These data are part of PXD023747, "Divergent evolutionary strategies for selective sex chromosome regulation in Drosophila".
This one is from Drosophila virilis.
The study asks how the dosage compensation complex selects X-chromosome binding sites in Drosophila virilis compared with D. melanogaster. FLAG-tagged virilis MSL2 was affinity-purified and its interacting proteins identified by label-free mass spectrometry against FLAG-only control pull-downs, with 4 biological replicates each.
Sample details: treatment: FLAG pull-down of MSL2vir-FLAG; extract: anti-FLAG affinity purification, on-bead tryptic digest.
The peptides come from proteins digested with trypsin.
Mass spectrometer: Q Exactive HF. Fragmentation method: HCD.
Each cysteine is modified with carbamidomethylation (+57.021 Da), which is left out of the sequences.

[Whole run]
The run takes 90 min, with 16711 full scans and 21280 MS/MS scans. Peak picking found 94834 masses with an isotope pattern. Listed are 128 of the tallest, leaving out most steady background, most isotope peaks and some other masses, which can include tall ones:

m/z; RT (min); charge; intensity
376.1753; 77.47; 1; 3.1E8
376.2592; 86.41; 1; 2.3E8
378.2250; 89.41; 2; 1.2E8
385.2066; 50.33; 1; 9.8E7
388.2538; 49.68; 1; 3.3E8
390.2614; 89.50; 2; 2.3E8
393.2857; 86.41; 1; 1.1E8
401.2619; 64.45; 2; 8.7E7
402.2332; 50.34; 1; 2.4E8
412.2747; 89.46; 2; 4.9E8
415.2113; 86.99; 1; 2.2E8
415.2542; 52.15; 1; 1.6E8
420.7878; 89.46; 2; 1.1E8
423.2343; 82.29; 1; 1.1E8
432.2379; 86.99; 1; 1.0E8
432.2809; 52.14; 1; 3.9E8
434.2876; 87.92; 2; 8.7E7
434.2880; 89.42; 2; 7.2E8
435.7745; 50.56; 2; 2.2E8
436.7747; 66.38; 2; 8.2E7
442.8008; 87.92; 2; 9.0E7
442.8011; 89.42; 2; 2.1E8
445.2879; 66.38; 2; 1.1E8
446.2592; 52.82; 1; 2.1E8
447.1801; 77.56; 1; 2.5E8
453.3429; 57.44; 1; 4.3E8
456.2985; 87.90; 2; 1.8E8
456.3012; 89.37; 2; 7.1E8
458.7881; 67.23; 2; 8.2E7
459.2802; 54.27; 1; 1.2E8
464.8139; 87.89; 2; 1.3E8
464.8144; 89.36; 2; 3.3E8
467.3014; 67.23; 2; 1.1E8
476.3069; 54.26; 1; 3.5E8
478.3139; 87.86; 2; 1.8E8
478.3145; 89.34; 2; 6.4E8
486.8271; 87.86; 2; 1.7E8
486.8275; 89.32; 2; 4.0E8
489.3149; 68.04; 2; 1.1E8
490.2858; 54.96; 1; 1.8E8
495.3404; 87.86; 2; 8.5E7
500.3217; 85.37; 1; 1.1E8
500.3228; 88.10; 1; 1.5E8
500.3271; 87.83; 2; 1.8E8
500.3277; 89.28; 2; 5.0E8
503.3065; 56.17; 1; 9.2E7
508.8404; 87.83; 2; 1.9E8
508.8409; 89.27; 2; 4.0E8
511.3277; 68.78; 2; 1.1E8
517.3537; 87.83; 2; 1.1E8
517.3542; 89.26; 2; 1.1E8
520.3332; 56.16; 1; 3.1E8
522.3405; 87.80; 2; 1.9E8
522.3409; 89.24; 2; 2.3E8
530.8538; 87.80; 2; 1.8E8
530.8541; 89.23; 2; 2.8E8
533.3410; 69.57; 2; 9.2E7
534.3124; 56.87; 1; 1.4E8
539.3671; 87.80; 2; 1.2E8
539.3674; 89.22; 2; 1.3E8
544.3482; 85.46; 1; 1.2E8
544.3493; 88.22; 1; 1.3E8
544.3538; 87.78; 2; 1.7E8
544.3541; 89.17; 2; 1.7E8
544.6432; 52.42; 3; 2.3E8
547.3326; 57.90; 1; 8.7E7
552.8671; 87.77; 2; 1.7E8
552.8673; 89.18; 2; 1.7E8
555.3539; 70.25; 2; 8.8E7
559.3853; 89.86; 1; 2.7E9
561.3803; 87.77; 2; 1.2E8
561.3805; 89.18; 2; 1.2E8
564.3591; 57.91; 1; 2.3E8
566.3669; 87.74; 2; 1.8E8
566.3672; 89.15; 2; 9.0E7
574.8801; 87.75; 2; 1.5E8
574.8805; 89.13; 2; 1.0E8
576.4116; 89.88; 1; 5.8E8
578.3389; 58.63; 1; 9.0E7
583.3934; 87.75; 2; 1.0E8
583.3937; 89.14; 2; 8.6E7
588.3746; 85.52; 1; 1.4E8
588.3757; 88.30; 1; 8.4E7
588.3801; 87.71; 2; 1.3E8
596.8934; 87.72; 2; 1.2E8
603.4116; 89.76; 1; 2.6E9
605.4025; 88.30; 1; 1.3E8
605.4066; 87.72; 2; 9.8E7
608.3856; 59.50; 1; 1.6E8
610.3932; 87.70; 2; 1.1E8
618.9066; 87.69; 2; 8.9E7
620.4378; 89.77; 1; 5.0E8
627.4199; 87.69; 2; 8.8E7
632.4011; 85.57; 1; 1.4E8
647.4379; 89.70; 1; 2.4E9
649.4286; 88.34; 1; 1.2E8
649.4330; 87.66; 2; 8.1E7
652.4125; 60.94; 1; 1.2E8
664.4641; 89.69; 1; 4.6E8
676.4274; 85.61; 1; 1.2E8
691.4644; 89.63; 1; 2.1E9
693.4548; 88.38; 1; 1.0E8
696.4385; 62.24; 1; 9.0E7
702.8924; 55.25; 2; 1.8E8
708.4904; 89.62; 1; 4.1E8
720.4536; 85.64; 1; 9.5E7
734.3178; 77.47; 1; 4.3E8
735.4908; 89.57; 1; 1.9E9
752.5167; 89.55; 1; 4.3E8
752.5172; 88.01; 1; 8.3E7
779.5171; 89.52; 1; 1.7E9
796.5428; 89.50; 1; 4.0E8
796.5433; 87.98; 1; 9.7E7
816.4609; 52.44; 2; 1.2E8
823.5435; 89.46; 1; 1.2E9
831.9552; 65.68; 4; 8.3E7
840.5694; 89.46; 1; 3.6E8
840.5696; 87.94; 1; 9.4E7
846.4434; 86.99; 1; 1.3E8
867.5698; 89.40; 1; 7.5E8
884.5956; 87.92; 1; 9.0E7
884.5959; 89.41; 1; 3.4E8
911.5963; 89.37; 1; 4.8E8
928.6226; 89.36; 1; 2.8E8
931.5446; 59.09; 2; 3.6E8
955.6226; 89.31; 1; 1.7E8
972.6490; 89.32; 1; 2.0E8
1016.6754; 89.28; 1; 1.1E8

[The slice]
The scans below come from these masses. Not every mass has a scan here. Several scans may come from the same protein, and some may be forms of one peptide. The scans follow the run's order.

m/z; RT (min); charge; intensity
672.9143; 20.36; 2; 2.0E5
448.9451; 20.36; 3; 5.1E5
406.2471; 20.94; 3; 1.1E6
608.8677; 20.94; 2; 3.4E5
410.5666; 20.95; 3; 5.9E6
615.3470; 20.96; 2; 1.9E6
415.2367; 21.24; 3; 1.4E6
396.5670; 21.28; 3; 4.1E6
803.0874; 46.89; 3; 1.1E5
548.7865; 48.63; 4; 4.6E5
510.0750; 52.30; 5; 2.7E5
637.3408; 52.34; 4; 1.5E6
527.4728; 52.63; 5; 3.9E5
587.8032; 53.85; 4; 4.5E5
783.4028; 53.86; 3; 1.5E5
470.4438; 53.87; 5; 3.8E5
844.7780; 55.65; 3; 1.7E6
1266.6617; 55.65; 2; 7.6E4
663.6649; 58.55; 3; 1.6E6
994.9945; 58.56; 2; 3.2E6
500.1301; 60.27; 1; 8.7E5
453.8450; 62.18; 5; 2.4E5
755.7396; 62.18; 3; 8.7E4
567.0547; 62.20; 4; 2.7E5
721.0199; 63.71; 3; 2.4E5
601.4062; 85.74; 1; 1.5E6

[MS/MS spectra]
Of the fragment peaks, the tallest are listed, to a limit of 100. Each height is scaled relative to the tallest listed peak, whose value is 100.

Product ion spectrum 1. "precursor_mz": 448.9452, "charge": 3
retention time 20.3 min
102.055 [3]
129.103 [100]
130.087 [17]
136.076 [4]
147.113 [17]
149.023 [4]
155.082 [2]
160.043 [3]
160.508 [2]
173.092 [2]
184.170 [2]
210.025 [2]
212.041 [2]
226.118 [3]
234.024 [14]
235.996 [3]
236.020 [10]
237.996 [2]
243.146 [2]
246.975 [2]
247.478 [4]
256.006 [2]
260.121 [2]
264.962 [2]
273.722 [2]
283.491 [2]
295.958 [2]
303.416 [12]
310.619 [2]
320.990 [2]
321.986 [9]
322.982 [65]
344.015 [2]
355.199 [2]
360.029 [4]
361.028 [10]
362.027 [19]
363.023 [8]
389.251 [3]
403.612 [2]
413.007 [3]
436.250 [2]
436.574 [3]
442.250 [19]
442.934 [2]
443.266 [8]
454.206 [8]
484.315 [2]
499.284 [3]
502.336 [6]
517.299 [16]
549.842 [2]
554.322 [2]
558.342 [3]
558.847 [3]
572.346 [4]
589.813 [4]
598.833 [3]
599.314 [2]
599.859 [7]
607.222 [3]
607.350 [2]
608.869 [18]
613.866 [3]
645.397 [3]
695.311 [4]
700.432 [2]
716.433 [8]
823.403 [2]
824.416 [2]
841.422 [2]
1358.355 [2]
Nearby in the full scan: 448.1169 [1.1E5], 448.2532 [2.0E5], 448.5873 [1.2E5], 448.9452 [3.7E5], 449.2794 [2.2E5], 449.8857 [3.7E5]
Matched peaks:
| m/z | ion |
|---|---|
| 147.113 | y_1 +K |
| 517.299 | y_5 |
| 645.397 | y_6 +K |
| 716.433 | y_7 +A |
| 558.342 | y_11^2 |
| 608.869 | y_12^2 +T |
| 700.432 | b_7 |
| 599.859 | b_12^2 |
| 129.103 | y_1-18 |
| 130.087 | y_1-17 |
| 499.284 | y_5-18 |
| 442.934 | prec-18^3 |
| 443.266 | prec-17^3 |
| 558.847 | y_11^2+i |
Leading candidate: KTGTIKAKPTTAK
Match probability: 99%
From: a variant or close relative of Histone H1.3 (His1.3, Q94972)

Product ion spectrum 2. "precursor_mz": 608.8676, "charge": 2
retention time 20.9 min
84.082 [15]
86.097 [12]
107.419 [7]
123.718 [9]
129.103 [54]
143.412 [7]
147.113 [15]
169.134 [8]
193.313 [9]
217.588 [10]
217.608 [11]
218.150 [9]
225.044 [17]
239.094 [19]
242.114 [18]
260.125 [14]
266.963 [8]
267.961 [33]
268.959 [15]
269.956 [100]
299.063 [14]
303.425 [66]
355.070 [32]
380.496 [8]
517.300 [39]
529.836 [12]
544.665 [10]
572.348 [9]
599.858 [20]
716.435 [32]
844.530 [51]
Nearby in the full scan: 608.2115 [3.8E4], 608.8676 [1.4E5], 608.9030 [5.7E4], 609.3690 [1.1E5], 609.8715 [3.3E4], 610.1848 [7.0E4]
Relative to scan 1, this peptide measures about 128.09 Da lighter. Recurring here: that scan's y_1, y_5 and y_7. Shifted by that mass: scan 1's b_7 to 572.348 (b_6 here).
Matched peaks:
| m/z | ion |
|---|---|
| 147.113 | y_1 +K |
| 218.150 | y_2 +A |
| 517.300 | y_5 +PTT |
| 716.435 | y_7 +AK |
| 844.530 | y_8 +K |
| 529.836 | y_10^2 +TI |
| 260.125 | b_3 +TGT |
| 572.348 | b_6 +IKA |
| 129.103 | y_1-18 |
| 242.114 | b_3-18 |
| 599.858 | prec-18^2 |
| 84.082 | imm. K-17 |
| 86.097 | imm. L/I |
Leading candidate: TGTIKAKPTTAK
Match probability: 99%
From: a variant or close relative of Histone H1.3 (His1.3, Q94972)

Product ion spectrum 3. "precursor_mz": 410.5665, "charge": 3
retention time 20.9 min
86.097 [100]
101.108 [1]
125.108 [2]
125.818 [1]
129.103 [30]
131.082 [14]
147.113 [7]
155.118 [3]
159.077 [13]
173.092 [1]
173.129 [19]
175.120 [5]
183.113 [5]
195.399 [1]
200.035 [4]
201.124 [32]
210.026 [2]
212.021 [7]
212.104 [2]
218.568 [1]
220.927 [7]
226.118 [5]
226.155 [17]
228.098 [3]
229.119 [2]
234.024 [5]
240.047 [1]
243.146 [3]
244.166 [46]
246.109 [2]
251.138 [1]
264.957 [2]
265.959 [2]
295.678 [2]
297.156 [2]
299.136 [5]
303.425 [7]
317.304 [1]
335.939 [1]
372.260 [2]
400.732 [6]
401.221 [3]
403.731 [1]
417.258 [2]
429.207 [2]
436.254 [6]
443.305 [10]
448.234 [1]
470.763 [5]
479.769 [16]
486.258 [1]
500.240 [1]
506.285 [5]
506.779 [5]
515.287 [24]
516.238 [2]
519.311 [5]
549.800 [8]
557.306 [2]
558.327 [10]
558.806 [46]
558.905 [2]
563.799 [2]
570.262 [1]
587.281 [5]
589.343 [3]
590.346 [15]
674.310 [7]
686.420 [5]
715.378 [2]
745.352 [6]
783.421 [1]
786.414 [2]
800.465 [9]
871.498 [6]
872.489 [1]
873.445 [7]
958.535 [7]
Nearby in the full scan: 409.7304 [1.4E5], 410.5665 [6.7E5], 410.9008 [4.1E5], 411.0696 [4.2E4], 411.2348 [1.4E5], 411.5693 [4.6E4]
Matched peaks:
| m/z | ion |
|---|---|
| 147.113 | y_1 +K |
| 244.166 | y_2 +P |
| 372.260 | y_3 +K |
| 443.305 | y_4 +A |
| 558.327 | y_5 +D |
| 686.420 | y_6 +K |
| 800.465 | y_7 +N |
| 400.732 | y_7^2 |
| 871.498 | y_8 +A |
| 436.254 | y_8^2 |
| 958.535 | y_9 +S |
| 479.769 | y_9^2 |
| 515.287 | y_10^2 +A |
| 558.806 | y_11^2 +S |
| 201.124 | b_2 +LS |
| 129.103 | y_1-18 |
| 226.155 | y_2-18 |
| 470.763 | y_9-18^2 |
| 506.285 | y_10-18^2 |
| 506.779 | y_10-17^2 |
| 549.800 | y_11-18^2 |
| 183.113 | b_2-18 |
| 173.129 | a_2 |
| 131.082 | int SA-28 |
| 159.077 | int SA |
| 228.098 | int SAS-18 |
| 243.146 | int NK |
| 246.109 | int SAS |
| 429.207 | int ANKD |
| 86.097 | imm. L/I |
| 101.108 | imm. K |
Leading candidate: LSASANKDAKPK
Match probability: 99%
From: a variant or close relative of Histone H1.3 (His1.3, Q94972)

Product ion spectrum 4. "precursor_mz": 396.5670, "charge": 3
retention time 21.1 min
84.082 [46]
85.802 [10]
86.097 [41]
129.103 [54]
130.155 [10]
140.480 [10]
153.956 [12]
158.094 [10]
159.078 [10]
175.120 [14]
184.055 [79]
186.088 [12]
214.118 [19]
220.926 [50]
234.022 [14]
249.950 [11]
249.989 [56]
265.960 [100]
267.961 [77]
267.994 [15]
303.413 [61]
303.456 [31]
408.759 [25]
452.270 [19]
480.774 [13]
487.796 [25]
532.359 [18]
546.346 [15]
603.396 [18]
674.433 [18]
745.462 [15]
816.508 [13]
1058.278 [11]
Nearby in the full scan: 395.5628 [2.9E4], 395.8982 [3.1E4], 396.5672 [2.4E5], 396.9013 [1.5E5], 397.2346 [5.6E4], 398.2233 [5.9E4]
Matched peaks:
| m/z | ion |
|---|---|
| 532.359 | y_4 |
| 603.396 | y_5 +A |
| 674.433 | y_6 +A |
| 745.462 | y_7 +A |
| 816.508 | y_8 +A |
| 408.759 | y_8^2 |
| 452.270 | y_9^2 +S |
| 487.796 | y_10^2 +A |
| 214.118 | b_2 +VN |
| 129.103 | y_1-18 |
| 84.082 | imm. K-17 |
Leading candidate: VNASAAAATKRK
Match probability: 99%
From: a variant or close relative of Histone H1.3 (His1.3, Q94972)

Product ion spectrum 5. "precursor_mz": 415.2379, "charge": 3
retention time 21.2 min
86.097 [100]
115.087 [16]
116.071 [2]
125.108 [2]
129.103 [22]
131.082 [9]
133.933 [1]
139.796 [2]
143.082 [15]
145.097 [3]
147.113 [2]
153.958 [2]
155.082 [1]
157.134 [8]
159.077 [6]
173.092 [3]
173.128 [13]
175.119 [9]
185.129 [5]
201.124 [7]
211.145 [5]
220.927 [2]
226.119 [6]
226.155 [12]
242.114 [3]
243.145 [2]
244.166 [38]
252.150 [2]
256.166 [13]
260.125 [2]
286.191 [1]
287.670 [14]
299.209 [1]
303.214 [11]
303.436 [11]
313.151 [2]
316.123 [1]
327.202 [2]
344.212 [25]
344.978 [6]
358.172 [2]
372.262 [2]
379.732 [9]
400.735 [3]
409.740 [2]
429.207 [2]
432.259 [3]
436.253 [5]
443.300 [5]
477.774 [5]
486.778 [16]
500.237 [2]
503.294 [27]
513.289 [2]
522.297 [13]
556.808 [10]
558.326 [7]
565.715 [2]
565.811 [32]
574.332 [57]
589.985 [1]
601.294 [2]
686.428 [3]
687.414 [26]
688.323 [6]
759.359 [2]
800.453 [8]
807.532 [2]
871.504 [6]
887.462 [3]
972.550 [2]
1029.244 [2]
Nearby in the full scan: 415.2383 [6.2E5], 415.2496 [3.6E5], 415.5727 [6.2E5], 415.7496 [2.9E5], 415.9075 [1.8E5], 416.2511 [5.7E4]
Matched peaks:
| m/z | ion |
|---|---|
| 147.113 | y_1 +K |
| 244.166 | y_2 +P |
| 372.262 | y_3 +K |
| 443.300 | y_4 +A |
| 558.326 | y_5 +D |
| 686.428 | y_6 +K |
| 400.735 | y_7^2 +N |
| 871.504 | y_8 +A |
| 436.253 | y_8^2 |
| 972.550 | y_9 +T |
| 486.778 | y_9^2 |
| 522.297 | y_10^2 +A |
| 565.811 | y_11^2 +S |
| 201.124 | b_2 +LS |
| 129.103 | y_1-18 |
| 226.155 | y_2-18 |
| 477.774 | y_9-18^2 |
| 513.289 | y_10-18^2 |
| 556.808 | y_11-18^2 |
| 173.128 | a_2 |
| 131.082 | int SA-28 |
| 145.097 | int AT-28 |
| 155.082 | int AT-18 |
| 159.077 | int SA |
| 173.092 | int AT |
| 242.114 | int SAT-18 |
| 243.145 | int NK |
| 260.125 | int SAT |
| 358.172 | int NKD |
| 429.207 | int ANKD |
| 86.097 | imm. L/I |
Leading candidate: LSATANKDAKPK
Match probability: 99%
From: a variant or close relative of Histone H1.3 (His1.3, Q94972)
Likely also present: AALAAEKR [z=2] - b_2 143.082, y_1 175.119, b_3 256.166, y_2 303.214, b_4 327.202, y_3 432.259, y_4 503.294, y_5 574.332, y_6 687.414

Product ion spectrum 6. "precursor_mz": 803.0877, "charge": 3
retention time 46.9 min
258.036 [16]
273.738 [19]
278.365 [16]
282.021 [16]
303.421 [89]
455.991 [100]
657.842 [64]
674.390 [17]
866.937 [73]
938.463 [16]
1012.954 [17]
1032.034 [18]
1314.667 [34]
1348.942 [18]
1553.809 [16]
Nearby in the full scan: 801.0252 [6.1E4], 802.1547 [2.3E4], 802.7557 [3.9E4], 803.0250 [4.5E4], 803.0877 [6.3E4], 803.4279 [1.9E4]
Matched peaks:
| m/z | ion |
|---|---|
| 1314.667 | y_12 |
| 657.842 | y_12^2 |
| 866.937 | y_16^2 |
| 1032.034 | y_20^2 |
| 674.390 | b_7 |
Leading candidate: SKKSTAAPPSHPPTQQMVDASIK at M+1
Match probability: 60%
From: Histone H1.3 (His1.3, Q94972) (or a close relative), if the peptide is right

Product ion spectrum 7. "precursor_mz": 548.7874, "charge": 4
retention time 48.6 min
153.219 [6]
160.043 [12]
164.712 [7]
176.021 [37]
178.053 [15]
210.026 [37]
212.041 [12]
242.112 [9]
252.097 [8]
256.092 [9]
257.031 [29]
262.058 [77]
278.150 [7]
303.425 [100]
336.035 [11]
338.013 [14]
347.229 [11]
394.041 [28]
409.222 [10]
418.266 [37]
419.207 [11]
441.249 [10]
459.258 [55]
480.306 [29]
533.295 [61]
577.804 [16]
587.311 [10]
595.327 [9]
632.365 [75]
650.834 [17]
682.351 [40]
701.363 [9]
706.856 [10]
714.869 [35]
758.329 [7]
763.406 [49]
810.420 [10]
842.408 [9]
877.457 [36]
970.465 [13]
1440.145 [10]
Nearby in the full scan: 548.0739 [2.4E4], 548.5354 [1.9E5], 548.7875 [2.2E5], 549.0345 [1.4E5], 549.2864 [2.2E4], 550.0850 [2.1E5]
Matched peaks:
| m/z | ion |
|---|---|
| 347.229 | y_3 +SIK |
| 418.266 | y_4 +A |
| 533.295 | y_5 +D |
| 632.365 | y_6 +V |
| 763.406 | y_7 +M |
| 459.258 | b_5 |
| 877.457 | b_9 |
| 650.834 | b_13^2 |
| 714.869 | b_14^2 +Q |
| 682.351 | b_20^3 |
| 441.249 | b_5-18 |
| 577.804 | b_12-18^2 |
| 419.207 | int PPSH |
Leading candidate: KSTAAPPSHPPTQQMVDASIK at M+1
Match probability: 90%
From: Histone H1.3 (His1.3, Q94972) (or a close relative)

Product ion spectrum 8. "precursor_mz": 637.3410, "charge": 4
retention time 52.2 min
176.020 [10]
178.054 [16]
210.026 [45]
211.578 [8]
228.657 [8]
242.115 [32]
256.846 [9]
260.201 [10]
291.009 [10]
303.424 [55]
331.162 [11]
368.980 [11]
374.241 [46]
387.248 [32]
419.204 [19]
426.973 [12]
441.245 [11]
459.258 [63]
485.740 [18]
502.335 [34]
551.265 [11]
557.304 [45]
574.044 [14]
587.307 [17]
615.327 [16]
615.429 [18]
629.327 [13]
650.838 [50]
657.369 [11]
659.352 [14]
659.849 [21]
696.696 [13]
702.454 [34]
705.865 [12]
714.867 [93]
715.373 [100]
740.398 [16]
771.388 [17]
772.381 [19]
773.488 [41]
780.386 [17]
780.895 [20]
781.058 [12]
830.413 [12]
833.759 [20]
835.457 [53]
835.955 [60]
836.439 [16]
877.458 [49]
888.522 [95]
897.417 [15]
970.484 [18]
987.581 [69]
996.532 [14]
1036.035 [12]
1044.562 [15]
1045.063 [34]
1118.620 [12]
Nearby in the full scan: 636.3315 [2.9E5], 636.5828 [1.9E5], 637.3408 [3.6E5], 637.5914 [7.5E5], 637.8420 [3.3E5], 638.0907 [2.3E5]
Matched peaks:
| m/z | ion |
|---|---|
| 260.201 | y_2 +LK |
| 374.241 | y_3 +N |
| 502.335 | y_4 +K |
| 615.429 | y_5 +I |
| 702.454 | y_6 +S |
| 773.488 | y_7 +A |
| 387.248 | y_7^2 |
| 888.522 | y_8 +D |
| 987.581 | y_9 +V |
| 1118.620 | y_10 +M |
| 835.457 | y_15^2 |
| 557.304 | y_15^3 |
| 1044.562 | y_19^2 |
| 696.696 | y_19^3 |
| 459.258 | b_5 |
| 740.398 | b_8 +PPS |
| 877.458 | b_9 +H |
| 650.838 | b_13^2 |
| 714.867 | b_14^2 +Q |
| 780.386 | b_15^2 +M |
| 615.327 | y_11-17^2 |
| 1036.035 | y_19-17^2 |
| 441.245 | b_5-18 |
| 705.865 | b_14-18^2 |
| 771.388 | b_15-18^2 |
| 331.162 | int STAA |
| 419.204 | int PPSH |
| 715.373 | b_14^2+i |
| 835.955 | y_15^2+i |
| 1045.063 | y_19^2+i |
Leading candidate: KSTAAPPSHPPTQQMVDASIKNLK
Match probability: 99%
From: Histone H1.3 (His1.3, Q94972) (or a close relative)

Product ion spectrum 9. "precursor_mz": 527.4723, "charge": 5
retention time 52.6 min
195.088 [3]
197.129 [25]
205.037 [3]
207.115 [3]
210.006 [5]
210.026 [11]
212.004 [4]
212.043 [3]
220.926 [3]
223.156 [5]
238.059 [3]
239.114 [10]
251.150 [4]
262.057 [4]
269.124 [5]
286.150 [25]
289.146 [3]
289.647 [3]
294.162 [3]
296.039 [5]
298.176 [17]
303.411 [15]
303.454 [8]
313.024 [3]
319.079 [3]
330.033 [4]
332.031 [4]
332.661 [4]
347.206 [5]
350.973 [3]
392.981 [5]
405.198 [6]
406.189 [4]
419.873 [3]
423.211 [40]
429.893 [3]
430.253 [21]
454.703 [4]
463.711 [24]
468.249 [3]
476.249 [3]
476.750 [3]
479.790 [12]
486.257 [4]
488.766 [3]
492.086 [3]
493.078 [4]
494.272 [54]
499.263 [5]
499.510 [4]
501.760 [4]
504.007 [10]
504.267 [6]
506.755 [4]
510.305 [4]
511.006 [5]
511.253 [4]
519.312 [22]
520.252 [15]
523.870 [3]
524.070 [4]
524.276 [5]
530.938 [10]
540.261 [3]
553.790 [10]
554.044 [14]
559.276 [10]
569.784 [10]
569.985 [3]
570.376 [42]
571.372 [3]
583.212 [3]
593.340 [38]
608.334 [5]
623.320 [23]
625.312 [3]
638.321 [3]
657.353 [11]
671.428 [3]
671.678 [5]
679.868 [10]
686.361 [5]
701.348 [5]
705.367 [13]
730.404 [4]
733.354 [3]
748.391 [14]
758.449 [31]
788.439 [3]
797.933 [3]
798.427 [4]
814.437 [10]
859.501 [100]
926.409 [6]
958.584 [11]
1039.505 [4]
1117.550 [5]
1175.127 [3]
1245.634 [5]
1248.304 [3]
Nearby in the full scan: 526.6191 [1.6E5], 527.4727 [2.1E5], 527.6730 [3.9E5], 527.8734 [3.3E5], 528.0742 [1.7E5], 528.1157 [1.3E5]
Matched peaks:
| m/z | ion |
|---|---|
| 347.206 | y_3 +ATR |
| 494.272 | y_4 +F |
| 593.340 | y_5 +V |
| 730.404 | y_6 +H |
| 501.760 | y_9^2 +SQG |
| 1117.550 | y_10 +D |
| 559.276 | y_10^2 |
| 1245.634 | y_11 +K |
| 623.320 | y_11^2 |
| 679.868 | y_12^2 +I |
| 748.391 | y_13^2 +H |
| 499.263 | y_13^3 |
| 797.933 | y_14^2 +V |
| 569.985 | y_15^3 +I |
| 608.334 | y_16^3 +D |
| 657.353 | y_17^3 +F |
| 686.361 | y_18^3 +S |
| 705.367 | y_19^3 +G |
| 286.150 | b_2 +ER |
| 423.211 | b_3 +H |
| 289.146 | b_5^2 +PG |
| 332.661 | b_6^2 +S |
| 406.189 | b_7^2 +F |
| 926.409 | b_8 +D |
| 463.711 | b_8^2 |
| 1039.505 | b_9 +I |
| 520.252 | b_9^2 |
| 569.784 | b_10^2 +V |
| 638.321 | b_11^2 +H |
| 269.124 | b_2-17 |
| 405.198 | b_3-18 |
| 454.703 | b_8-18^2 |
| 511.253 | b_9-18^2 |
| 523.870 | prec-18^5 |
| 524.070 | prec-17^5 |
| 195.088 | int GH |
| 223.156 | int HI-28 |
| 251.150 | int HI |
Leading candidate: ERHPGSFDIVHIKDSQGHVFATR
Match probability: 99%
From: 40S ribosomal protein S4 (Dvir\GJ13462, B4LC10)

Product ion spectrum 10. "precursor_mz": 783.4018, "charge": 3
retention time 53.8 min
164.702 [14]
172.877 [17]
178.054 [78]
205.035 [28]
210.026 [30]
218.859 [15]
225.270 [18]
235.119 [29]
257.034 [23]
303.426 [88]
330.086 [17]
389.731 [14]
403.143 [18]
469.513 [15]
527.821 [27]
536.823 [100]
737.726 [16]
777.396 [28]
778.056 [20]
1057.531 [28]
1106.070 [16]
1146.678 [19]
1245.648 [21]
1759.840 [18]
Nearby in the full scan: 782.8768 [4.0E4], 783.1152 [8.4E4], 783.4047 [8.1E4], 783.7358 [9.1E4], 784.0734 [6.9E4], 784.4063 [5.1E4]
Matched peaks:
| m/z | ion |
|---|---|
| 1245.648 | y_11 |
| 1057.531 | y_19^2 |
| 1106.070 | y_20^2 +P |
| 235.119 | b_2 +HP |
| 777.396 | prec-18^3 |
Leading candidate: HPGSFDIVHIKDSQGHVFATR
Match probability: 60%
From: 40S ribosomal protein S4 (Dvir\GJ13462, B4LC10), if the peptide is right

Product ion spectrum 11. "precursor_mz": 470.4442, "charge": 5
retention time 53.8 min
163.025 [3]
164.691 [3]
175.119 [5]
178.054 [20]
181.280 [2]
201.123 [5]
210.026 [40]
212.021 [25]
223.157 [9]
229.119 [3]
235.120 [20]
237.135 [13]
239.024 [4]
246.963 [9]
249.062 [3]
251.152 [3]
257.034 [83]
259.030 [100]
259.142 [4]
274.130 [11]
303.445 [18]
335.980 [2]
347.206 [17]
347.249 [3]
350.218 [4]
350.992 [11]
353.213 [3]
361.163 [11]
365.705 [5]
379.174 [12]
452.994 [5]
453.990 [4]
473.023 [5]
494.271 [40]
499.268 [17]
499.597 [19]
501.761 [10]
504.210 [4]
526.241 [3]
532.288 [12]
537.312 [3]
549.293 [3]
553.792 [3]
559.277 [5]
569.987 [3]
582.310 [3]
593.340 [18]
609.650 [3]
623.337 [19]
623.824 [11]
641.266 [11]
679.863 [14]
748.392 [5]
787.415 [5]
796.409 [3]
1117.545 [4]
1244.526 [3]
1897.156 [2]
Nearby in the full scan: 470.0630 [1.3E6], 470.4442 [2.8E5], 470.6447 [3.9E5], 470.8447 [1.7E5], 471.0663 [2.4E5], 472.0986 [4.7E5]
Compared with scan 9, this peptide measures about 285.14 Da lighter. Shared peaks include scan 9's y_5, y_9^2, y_10, y_10^2, y_12^2, y_13^2, y_13^3 and y_15^3. Shifted by that mass: that scan's b_8 to 641.266 (b_6 here).
Matched peaks:
| m/z | ion |
|---|---|
| 175.119 | y_1 +R |
| 347.206 | y_3 +AT |
| 494.271 | y_4 +F |
| 593.340 | y_5 +V |
| 365.705 | y_6^2 +H |
| 787.415 | y_7 +G |
| 501.761 | y_9^2 +SQ |
| 1117.545 | y_10 +D |
| 559.277 | y_10^2 |
| 679.863 | y_12^2 +IK |
| 748.392 | y_13^2 +H |
| 499.268 | y_13^3 |
| 532.288 | y_14^3 +V |
| 569.987 | y_15^3 +I |
| 235.120 | b_2 +HP |
| 379.174 | b_4 +GS |
| 526.241 | b_5 +F |
| 641.266 | b_6 +D |
| 259.142 | y_2-17 |
| 274.130 | b_3-18 |
| 361.163 | b_4-18 |
| 350.218 | int IVH |
| 504.210 | int PGSFD |
Leading candidate: HPGSFDIVHIKDSQGHVFATR
Match probability: 99%
From: 40S ribosomal protein S4 (Dvir\GJ13462, B4LC10)

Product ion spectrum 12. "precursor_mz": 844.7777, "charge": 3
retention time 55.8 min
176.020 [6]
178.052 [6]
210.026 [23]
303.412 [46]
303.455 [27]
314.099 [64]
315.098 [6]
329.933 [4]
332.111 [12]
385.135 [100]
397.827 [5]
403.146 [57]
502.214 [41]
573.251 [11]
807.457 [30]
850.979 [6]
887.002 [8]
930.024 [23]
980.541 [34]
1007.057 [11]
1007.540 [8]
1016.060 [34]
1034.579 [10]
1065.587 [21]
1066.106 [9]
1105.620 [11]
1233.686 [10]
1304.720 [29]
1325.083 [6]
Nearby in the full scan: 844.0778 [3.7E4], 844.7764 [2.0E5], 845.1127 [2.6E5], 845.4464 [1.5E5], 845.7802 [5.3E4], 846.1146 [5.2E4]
Matched peaks:
| m/z | ion |
|---|---|
| 1034.579 | y_10 |
| 1105.620 | y_11 +A |
| 1233.686 | y_12 +Q |
| 1304.720 | y_13 +A |
| 807.457 | y_16^2 +PVI |
| 850.979 | y_17^2 +S |
| 930.024 | y_19^2 +SA |
| 980.541 | y_20^2 +T |
| 1016.060 | y_21^2 +A |
| 1065.587 | y_22^2 +V |
| 332.111 | b_3 +[Acetyl]-SDS |
| 403.146 | b_4 +A |
| 502.214 | b_5 +V |
| 573.251 | b_6 +A |
| 1007.057 | y_21-18^2 |
| 1007.540 | y_21-17^2 |
| 314.099 | b_3-18 |
| 385.135 | b_4-18 |
Leading candidate: [Acetyl]-SDSAVATSASPVIAQAASGEKKVSTK
Match probability: 90%
From: a variant or close relative of Histone H1.3 (His1.3, Q94972)

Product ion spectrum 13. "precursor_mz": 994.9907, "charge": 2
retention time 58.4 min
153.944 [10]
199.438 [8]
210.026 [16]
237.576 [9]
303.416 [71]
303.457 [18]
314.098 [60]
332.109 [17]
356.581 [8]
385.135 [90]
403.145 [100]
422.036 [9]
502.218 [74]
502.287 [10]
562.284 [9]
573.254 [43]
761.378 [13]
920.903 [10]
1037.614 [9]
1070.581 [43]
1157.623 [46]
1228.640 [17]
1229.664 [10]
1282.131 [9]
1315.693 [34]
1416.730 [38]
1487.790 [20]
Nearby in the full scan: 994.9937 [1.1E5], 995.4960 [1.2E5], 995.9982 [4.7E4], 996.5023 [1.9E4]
Compared with scan 12, the neutral mass is about 543.34 Da lighter. Recurring here: scan 12's b_3, b_4, b_5 and b_6. Moved by the same mass: scan 12's y_11 to 562.284 (y_6 here), y_13 to 761.378 (y_8 here).
Matched peaks:
| m/z | ion |
|---|---|
| 562.284 | y_6 |
| 761.378 | y_8 +AQ |
| 1070.581 | y_11 +PVI |
| 1157.623 | y_12 +S |
| 1228.640 | y_13 +A |
| 1315.693 | y_14 +S |
| 1416.730 | y_15 +T |
| 1487.790 | y_16 +A |
| 332.109 | b_3 +[Acetyl]-SDS |
| 403.145 | b_4 +A |
| 502.218 | b_5 +V |
| 573.254 | b_6 +A |
| 314.098 | b_3-18 |
| 385.135 | b_4-18 |
Leading candidate: [Acetyl]-SDSAVATSASPVIAQAASGEK
Match probability: 99%
From: a variant or close relative of Histone H1.3 (His1.3, Q94972)

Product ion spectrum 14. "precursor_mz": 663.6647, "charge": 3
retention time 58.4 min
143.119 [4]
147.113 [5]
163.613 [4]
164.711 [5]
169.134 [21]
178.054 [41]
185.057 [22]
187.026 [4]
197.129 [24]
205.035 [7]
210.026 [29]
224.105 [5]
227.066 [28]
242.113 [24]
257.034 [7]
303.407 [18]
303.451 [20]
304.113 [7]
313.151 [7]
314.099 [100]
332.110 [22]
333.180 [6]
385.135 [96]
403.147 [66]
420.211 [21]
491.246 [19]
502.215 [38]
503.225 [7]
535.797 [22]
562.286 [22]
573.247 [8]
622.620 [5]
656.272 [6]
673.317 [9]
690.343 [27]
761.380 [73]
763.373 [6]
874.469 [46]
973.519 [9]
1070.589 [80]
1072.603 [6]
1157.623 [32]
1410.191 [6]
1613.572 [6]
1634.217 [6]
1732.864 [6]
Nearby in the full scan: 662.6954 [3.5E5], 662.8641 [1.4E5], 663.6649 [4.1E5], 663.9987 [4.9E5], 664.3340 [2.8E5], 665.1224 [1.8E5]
The same neutral mass as scan 13, in a different charge state and at about the same time. Recurring here: that scan's b_3, b_4, b_5, b_6, y_6, y_8, y_11 and y_12.
Matched peaks:
| m/z | ion |
|---|---|
| 147.113 | y_1 +K |
| 333.180 | y_3 +GE |
| 420.211 | y_4 +S |
| 491.246 | y_5 +A |
| 562.286 | y_6 +A |
| 690.343 | y_7 +Q |
| 761.380 | y_8 +A |
| 874.469 | y_9 +I |
| 973.519 | y_10 +V |
| 1070.589 | y_11 +P |
| 535.797 | y_11^2 |
| 1157.623 | y_12 +S |
| 332.110 | b_3 +[Acetyl]-SDS |
| 403.147 | b_4 +A |
| 502.215 | b_5 +V |
| 573.247 | b_6 +A |
| 673.317 | y_7-17 |
| 227.066 | b_2-18 |
| 314.099 | b_3-18 |
| 385.135 | b_4-18 |
| 304.113 | a_3 |
| 169.134 | int PV-28 |
| 197.129 | int PV |
Leading candidate: [Acetyl]-SDSAVATSASPVIAQAASGEK
Match probability: 99%
From: a variant or close relative of Histone H1.3 (His1.3, Q94972)

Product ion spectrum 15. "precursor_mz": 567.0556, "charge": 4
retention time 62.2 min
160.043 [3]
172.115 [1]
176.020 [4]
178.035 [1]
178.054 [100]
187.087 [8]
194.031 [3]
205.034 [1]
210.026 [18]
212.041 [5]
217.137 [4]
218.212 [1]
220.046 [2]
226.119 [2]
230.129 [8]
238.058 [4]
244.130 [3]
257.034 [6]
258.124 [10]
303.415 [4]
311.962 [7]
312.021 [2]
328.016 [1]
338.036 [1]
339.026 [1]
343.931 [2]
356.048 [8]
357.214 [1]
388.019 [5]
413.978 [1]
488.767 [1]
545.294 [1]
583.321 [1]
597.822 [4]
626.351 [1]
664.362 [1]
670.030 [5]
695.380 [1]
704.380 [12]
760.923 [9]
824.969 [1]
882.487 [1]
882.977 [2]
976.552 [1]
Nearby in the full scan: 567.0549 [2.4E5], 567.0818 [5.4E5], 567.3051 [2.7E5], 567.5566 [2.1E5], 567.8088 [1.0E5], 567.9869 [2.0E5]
Matched peaks:
| m/z | ion |
|---|---|
| 488.767 | y_9^2 |
| 597.822 | y_11^2 +FA |
| 704.380 | y_14^2 +GGV |
| 760.923 | y_15^2 +L |
| 824.969 | y_16^2 +K |
| 882.487 | y_17^2 +D |
| 626.351 | y_18^3 +L |
| 670.030 | y_19^3 +M |
| 258.124 | b_2 +AW |
| 695.380 | y_14-18^2 |
| 230.129 | a_2 |
| 357.214 | int LDK |
Leading candidate: AWMLDKLGGVFAPRPSTGPHK
Match probability: 90%
From: 40S ribosomal protein S4 (Dvir\GJ13462, B4LC10)

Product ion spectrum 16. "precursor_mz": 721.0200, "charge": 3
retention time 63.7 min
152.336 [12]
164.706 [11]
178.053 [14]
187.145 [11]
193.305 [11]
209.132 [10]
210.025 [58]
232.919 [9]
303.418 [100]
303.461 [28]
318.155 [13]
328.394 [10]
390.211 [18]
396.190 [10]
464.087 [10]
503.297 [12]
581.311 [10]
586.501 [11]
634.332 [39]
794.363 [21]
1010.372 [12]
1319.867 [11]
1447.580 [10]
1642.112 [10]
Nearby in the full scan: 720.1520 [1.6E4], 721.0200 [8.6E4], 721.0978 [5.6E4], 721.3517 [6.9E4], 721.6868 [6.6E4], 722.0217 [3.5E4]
Matched peaks:
| m/z | ion |
|---|---|
| 390.211 | y_4 |
| 503.297 | y_5 +I |
| 634.332 | y_6 +M |
| 794.363 | y_7 +C |
| 187.145 | a_2 |
Leading candidate: ITDYIKFDSGNLCMITGGR
Match probability: 60%
From: 40S ribosomal protein S4 (Dvir\GJ13462, B4LC10), if the peptide is right

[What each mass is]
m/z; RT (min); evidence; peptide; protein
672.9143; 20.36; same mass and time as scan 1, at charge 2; KTGTIKAKPTTAK; a variant or close relative of His1.3
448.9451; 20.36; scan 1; KTGTIKAKPTTAK; a variant or close relative of His1.3
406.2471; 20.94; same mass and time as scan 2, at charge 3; TGTIKAKPTTAK; a variant or close relative of His1.3
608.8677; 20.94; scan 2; TGTIKAKPTTAK; a variant or close relative of His1.3
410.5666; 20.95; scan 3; LSASANKDAKPK; a variant or close relative of His1.3
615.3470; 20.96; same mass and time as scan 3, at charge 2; LSASANKDAKPK; a variant or close relative of His1.3
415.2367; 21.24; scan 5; LSATANKDAKPK; a variant or close relative of His1.3
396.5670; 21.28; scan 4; VNASAAAATKRK; a variant or close relative of His1.3
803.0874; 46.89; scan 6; SKKSTAAPPSHPPTQQMVDASIK at M+1 (uncertain); His1.3 (or a close relative), if the peptide is right
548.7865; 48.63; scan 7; KSTAAPPSHPPTQQMVDASIK at M+1; His1.3 (or a close relative)
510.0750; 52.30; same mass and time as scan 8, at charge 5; KSTAAPPSHPPTQQMVDASIKNLK; His1.3 (or a close relative)
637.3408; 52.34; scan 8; KSTAAPPSHPPTQQMVDASIKNLK; His1.3 (or a close relative)
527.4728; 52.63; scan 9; ERHPGSFDIVHIKDSQGHVFATR; 40S ribosomal protein S4 (B4LC10)
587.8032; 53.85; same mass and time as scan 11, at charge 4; HPGSFDIVHIKDSQGHVFATR; 40S ribosomal protein S4 (B4LC10)
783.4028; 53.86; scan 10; HPGSFDIVHIKDSQGHVFATR (uncertain); 40S ribosomal protein S4 (B4LC10), if the peptide is right
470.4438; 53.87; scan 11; HPGSFDIVHIKDSQGHVFATR; 40S ribosomal protein S4 (B4LC10)
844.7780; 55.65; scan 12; [Acetyl]-SDSAVATSASPVIAQAASGEKKVSTK; a variant or close relative of His1.3
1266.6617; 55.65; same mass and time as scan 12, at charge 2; [Acetyl]-SDSAVATSASPVIAQAASGEKKVSTK; a variant or close relative of His1.3
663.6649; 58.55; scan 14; [Acetyl]-SDSAVATSASPVIAQAASGEK; a variant or close relative of His1.3
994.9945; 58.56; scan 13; [Acetyl]-SDSAVATSASPVIAQAASGEK; a variant or close relative of His1.3
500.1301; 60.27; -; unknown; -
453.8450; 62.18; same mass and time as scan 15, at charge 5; AWMLDKLGGVFAPRPSTGPHK; 40S ribosomal protein S4 (B4LC10)
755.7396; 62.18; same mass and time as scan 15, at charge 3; AWMLDKLGGVFAPRPSTGPHK; 40S ribosomal protein S4 (B4LC10)
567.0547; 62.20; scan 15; AWMLDKLGGVFAPRPSTGPHK; 40S ribosomal protein S4 (B4LC10)
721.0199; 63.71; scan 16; ITDYIKFDSGNLCMITGGR (uncertain); 40S ribosomal protein S4 (B4LC10), if the peptide is right
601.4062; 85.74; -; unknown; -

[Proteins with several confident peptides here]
- Scans 1, 2, 3, 4, 5, 7, 8, 12, 13 and 14: 9 peptides of Histone H1.3 (His1.3, Q94972) or of its close relatives. Scan 6 may belong here too.
- Scans 9, 11 and 15: 3 peptides of 40S ribosomal protein S4 (Dvir\GJ13462, B4LC10). These scans cover residues 17-37 and 199-221 of its 261 residues. Scans 10 and 16 may belong here too.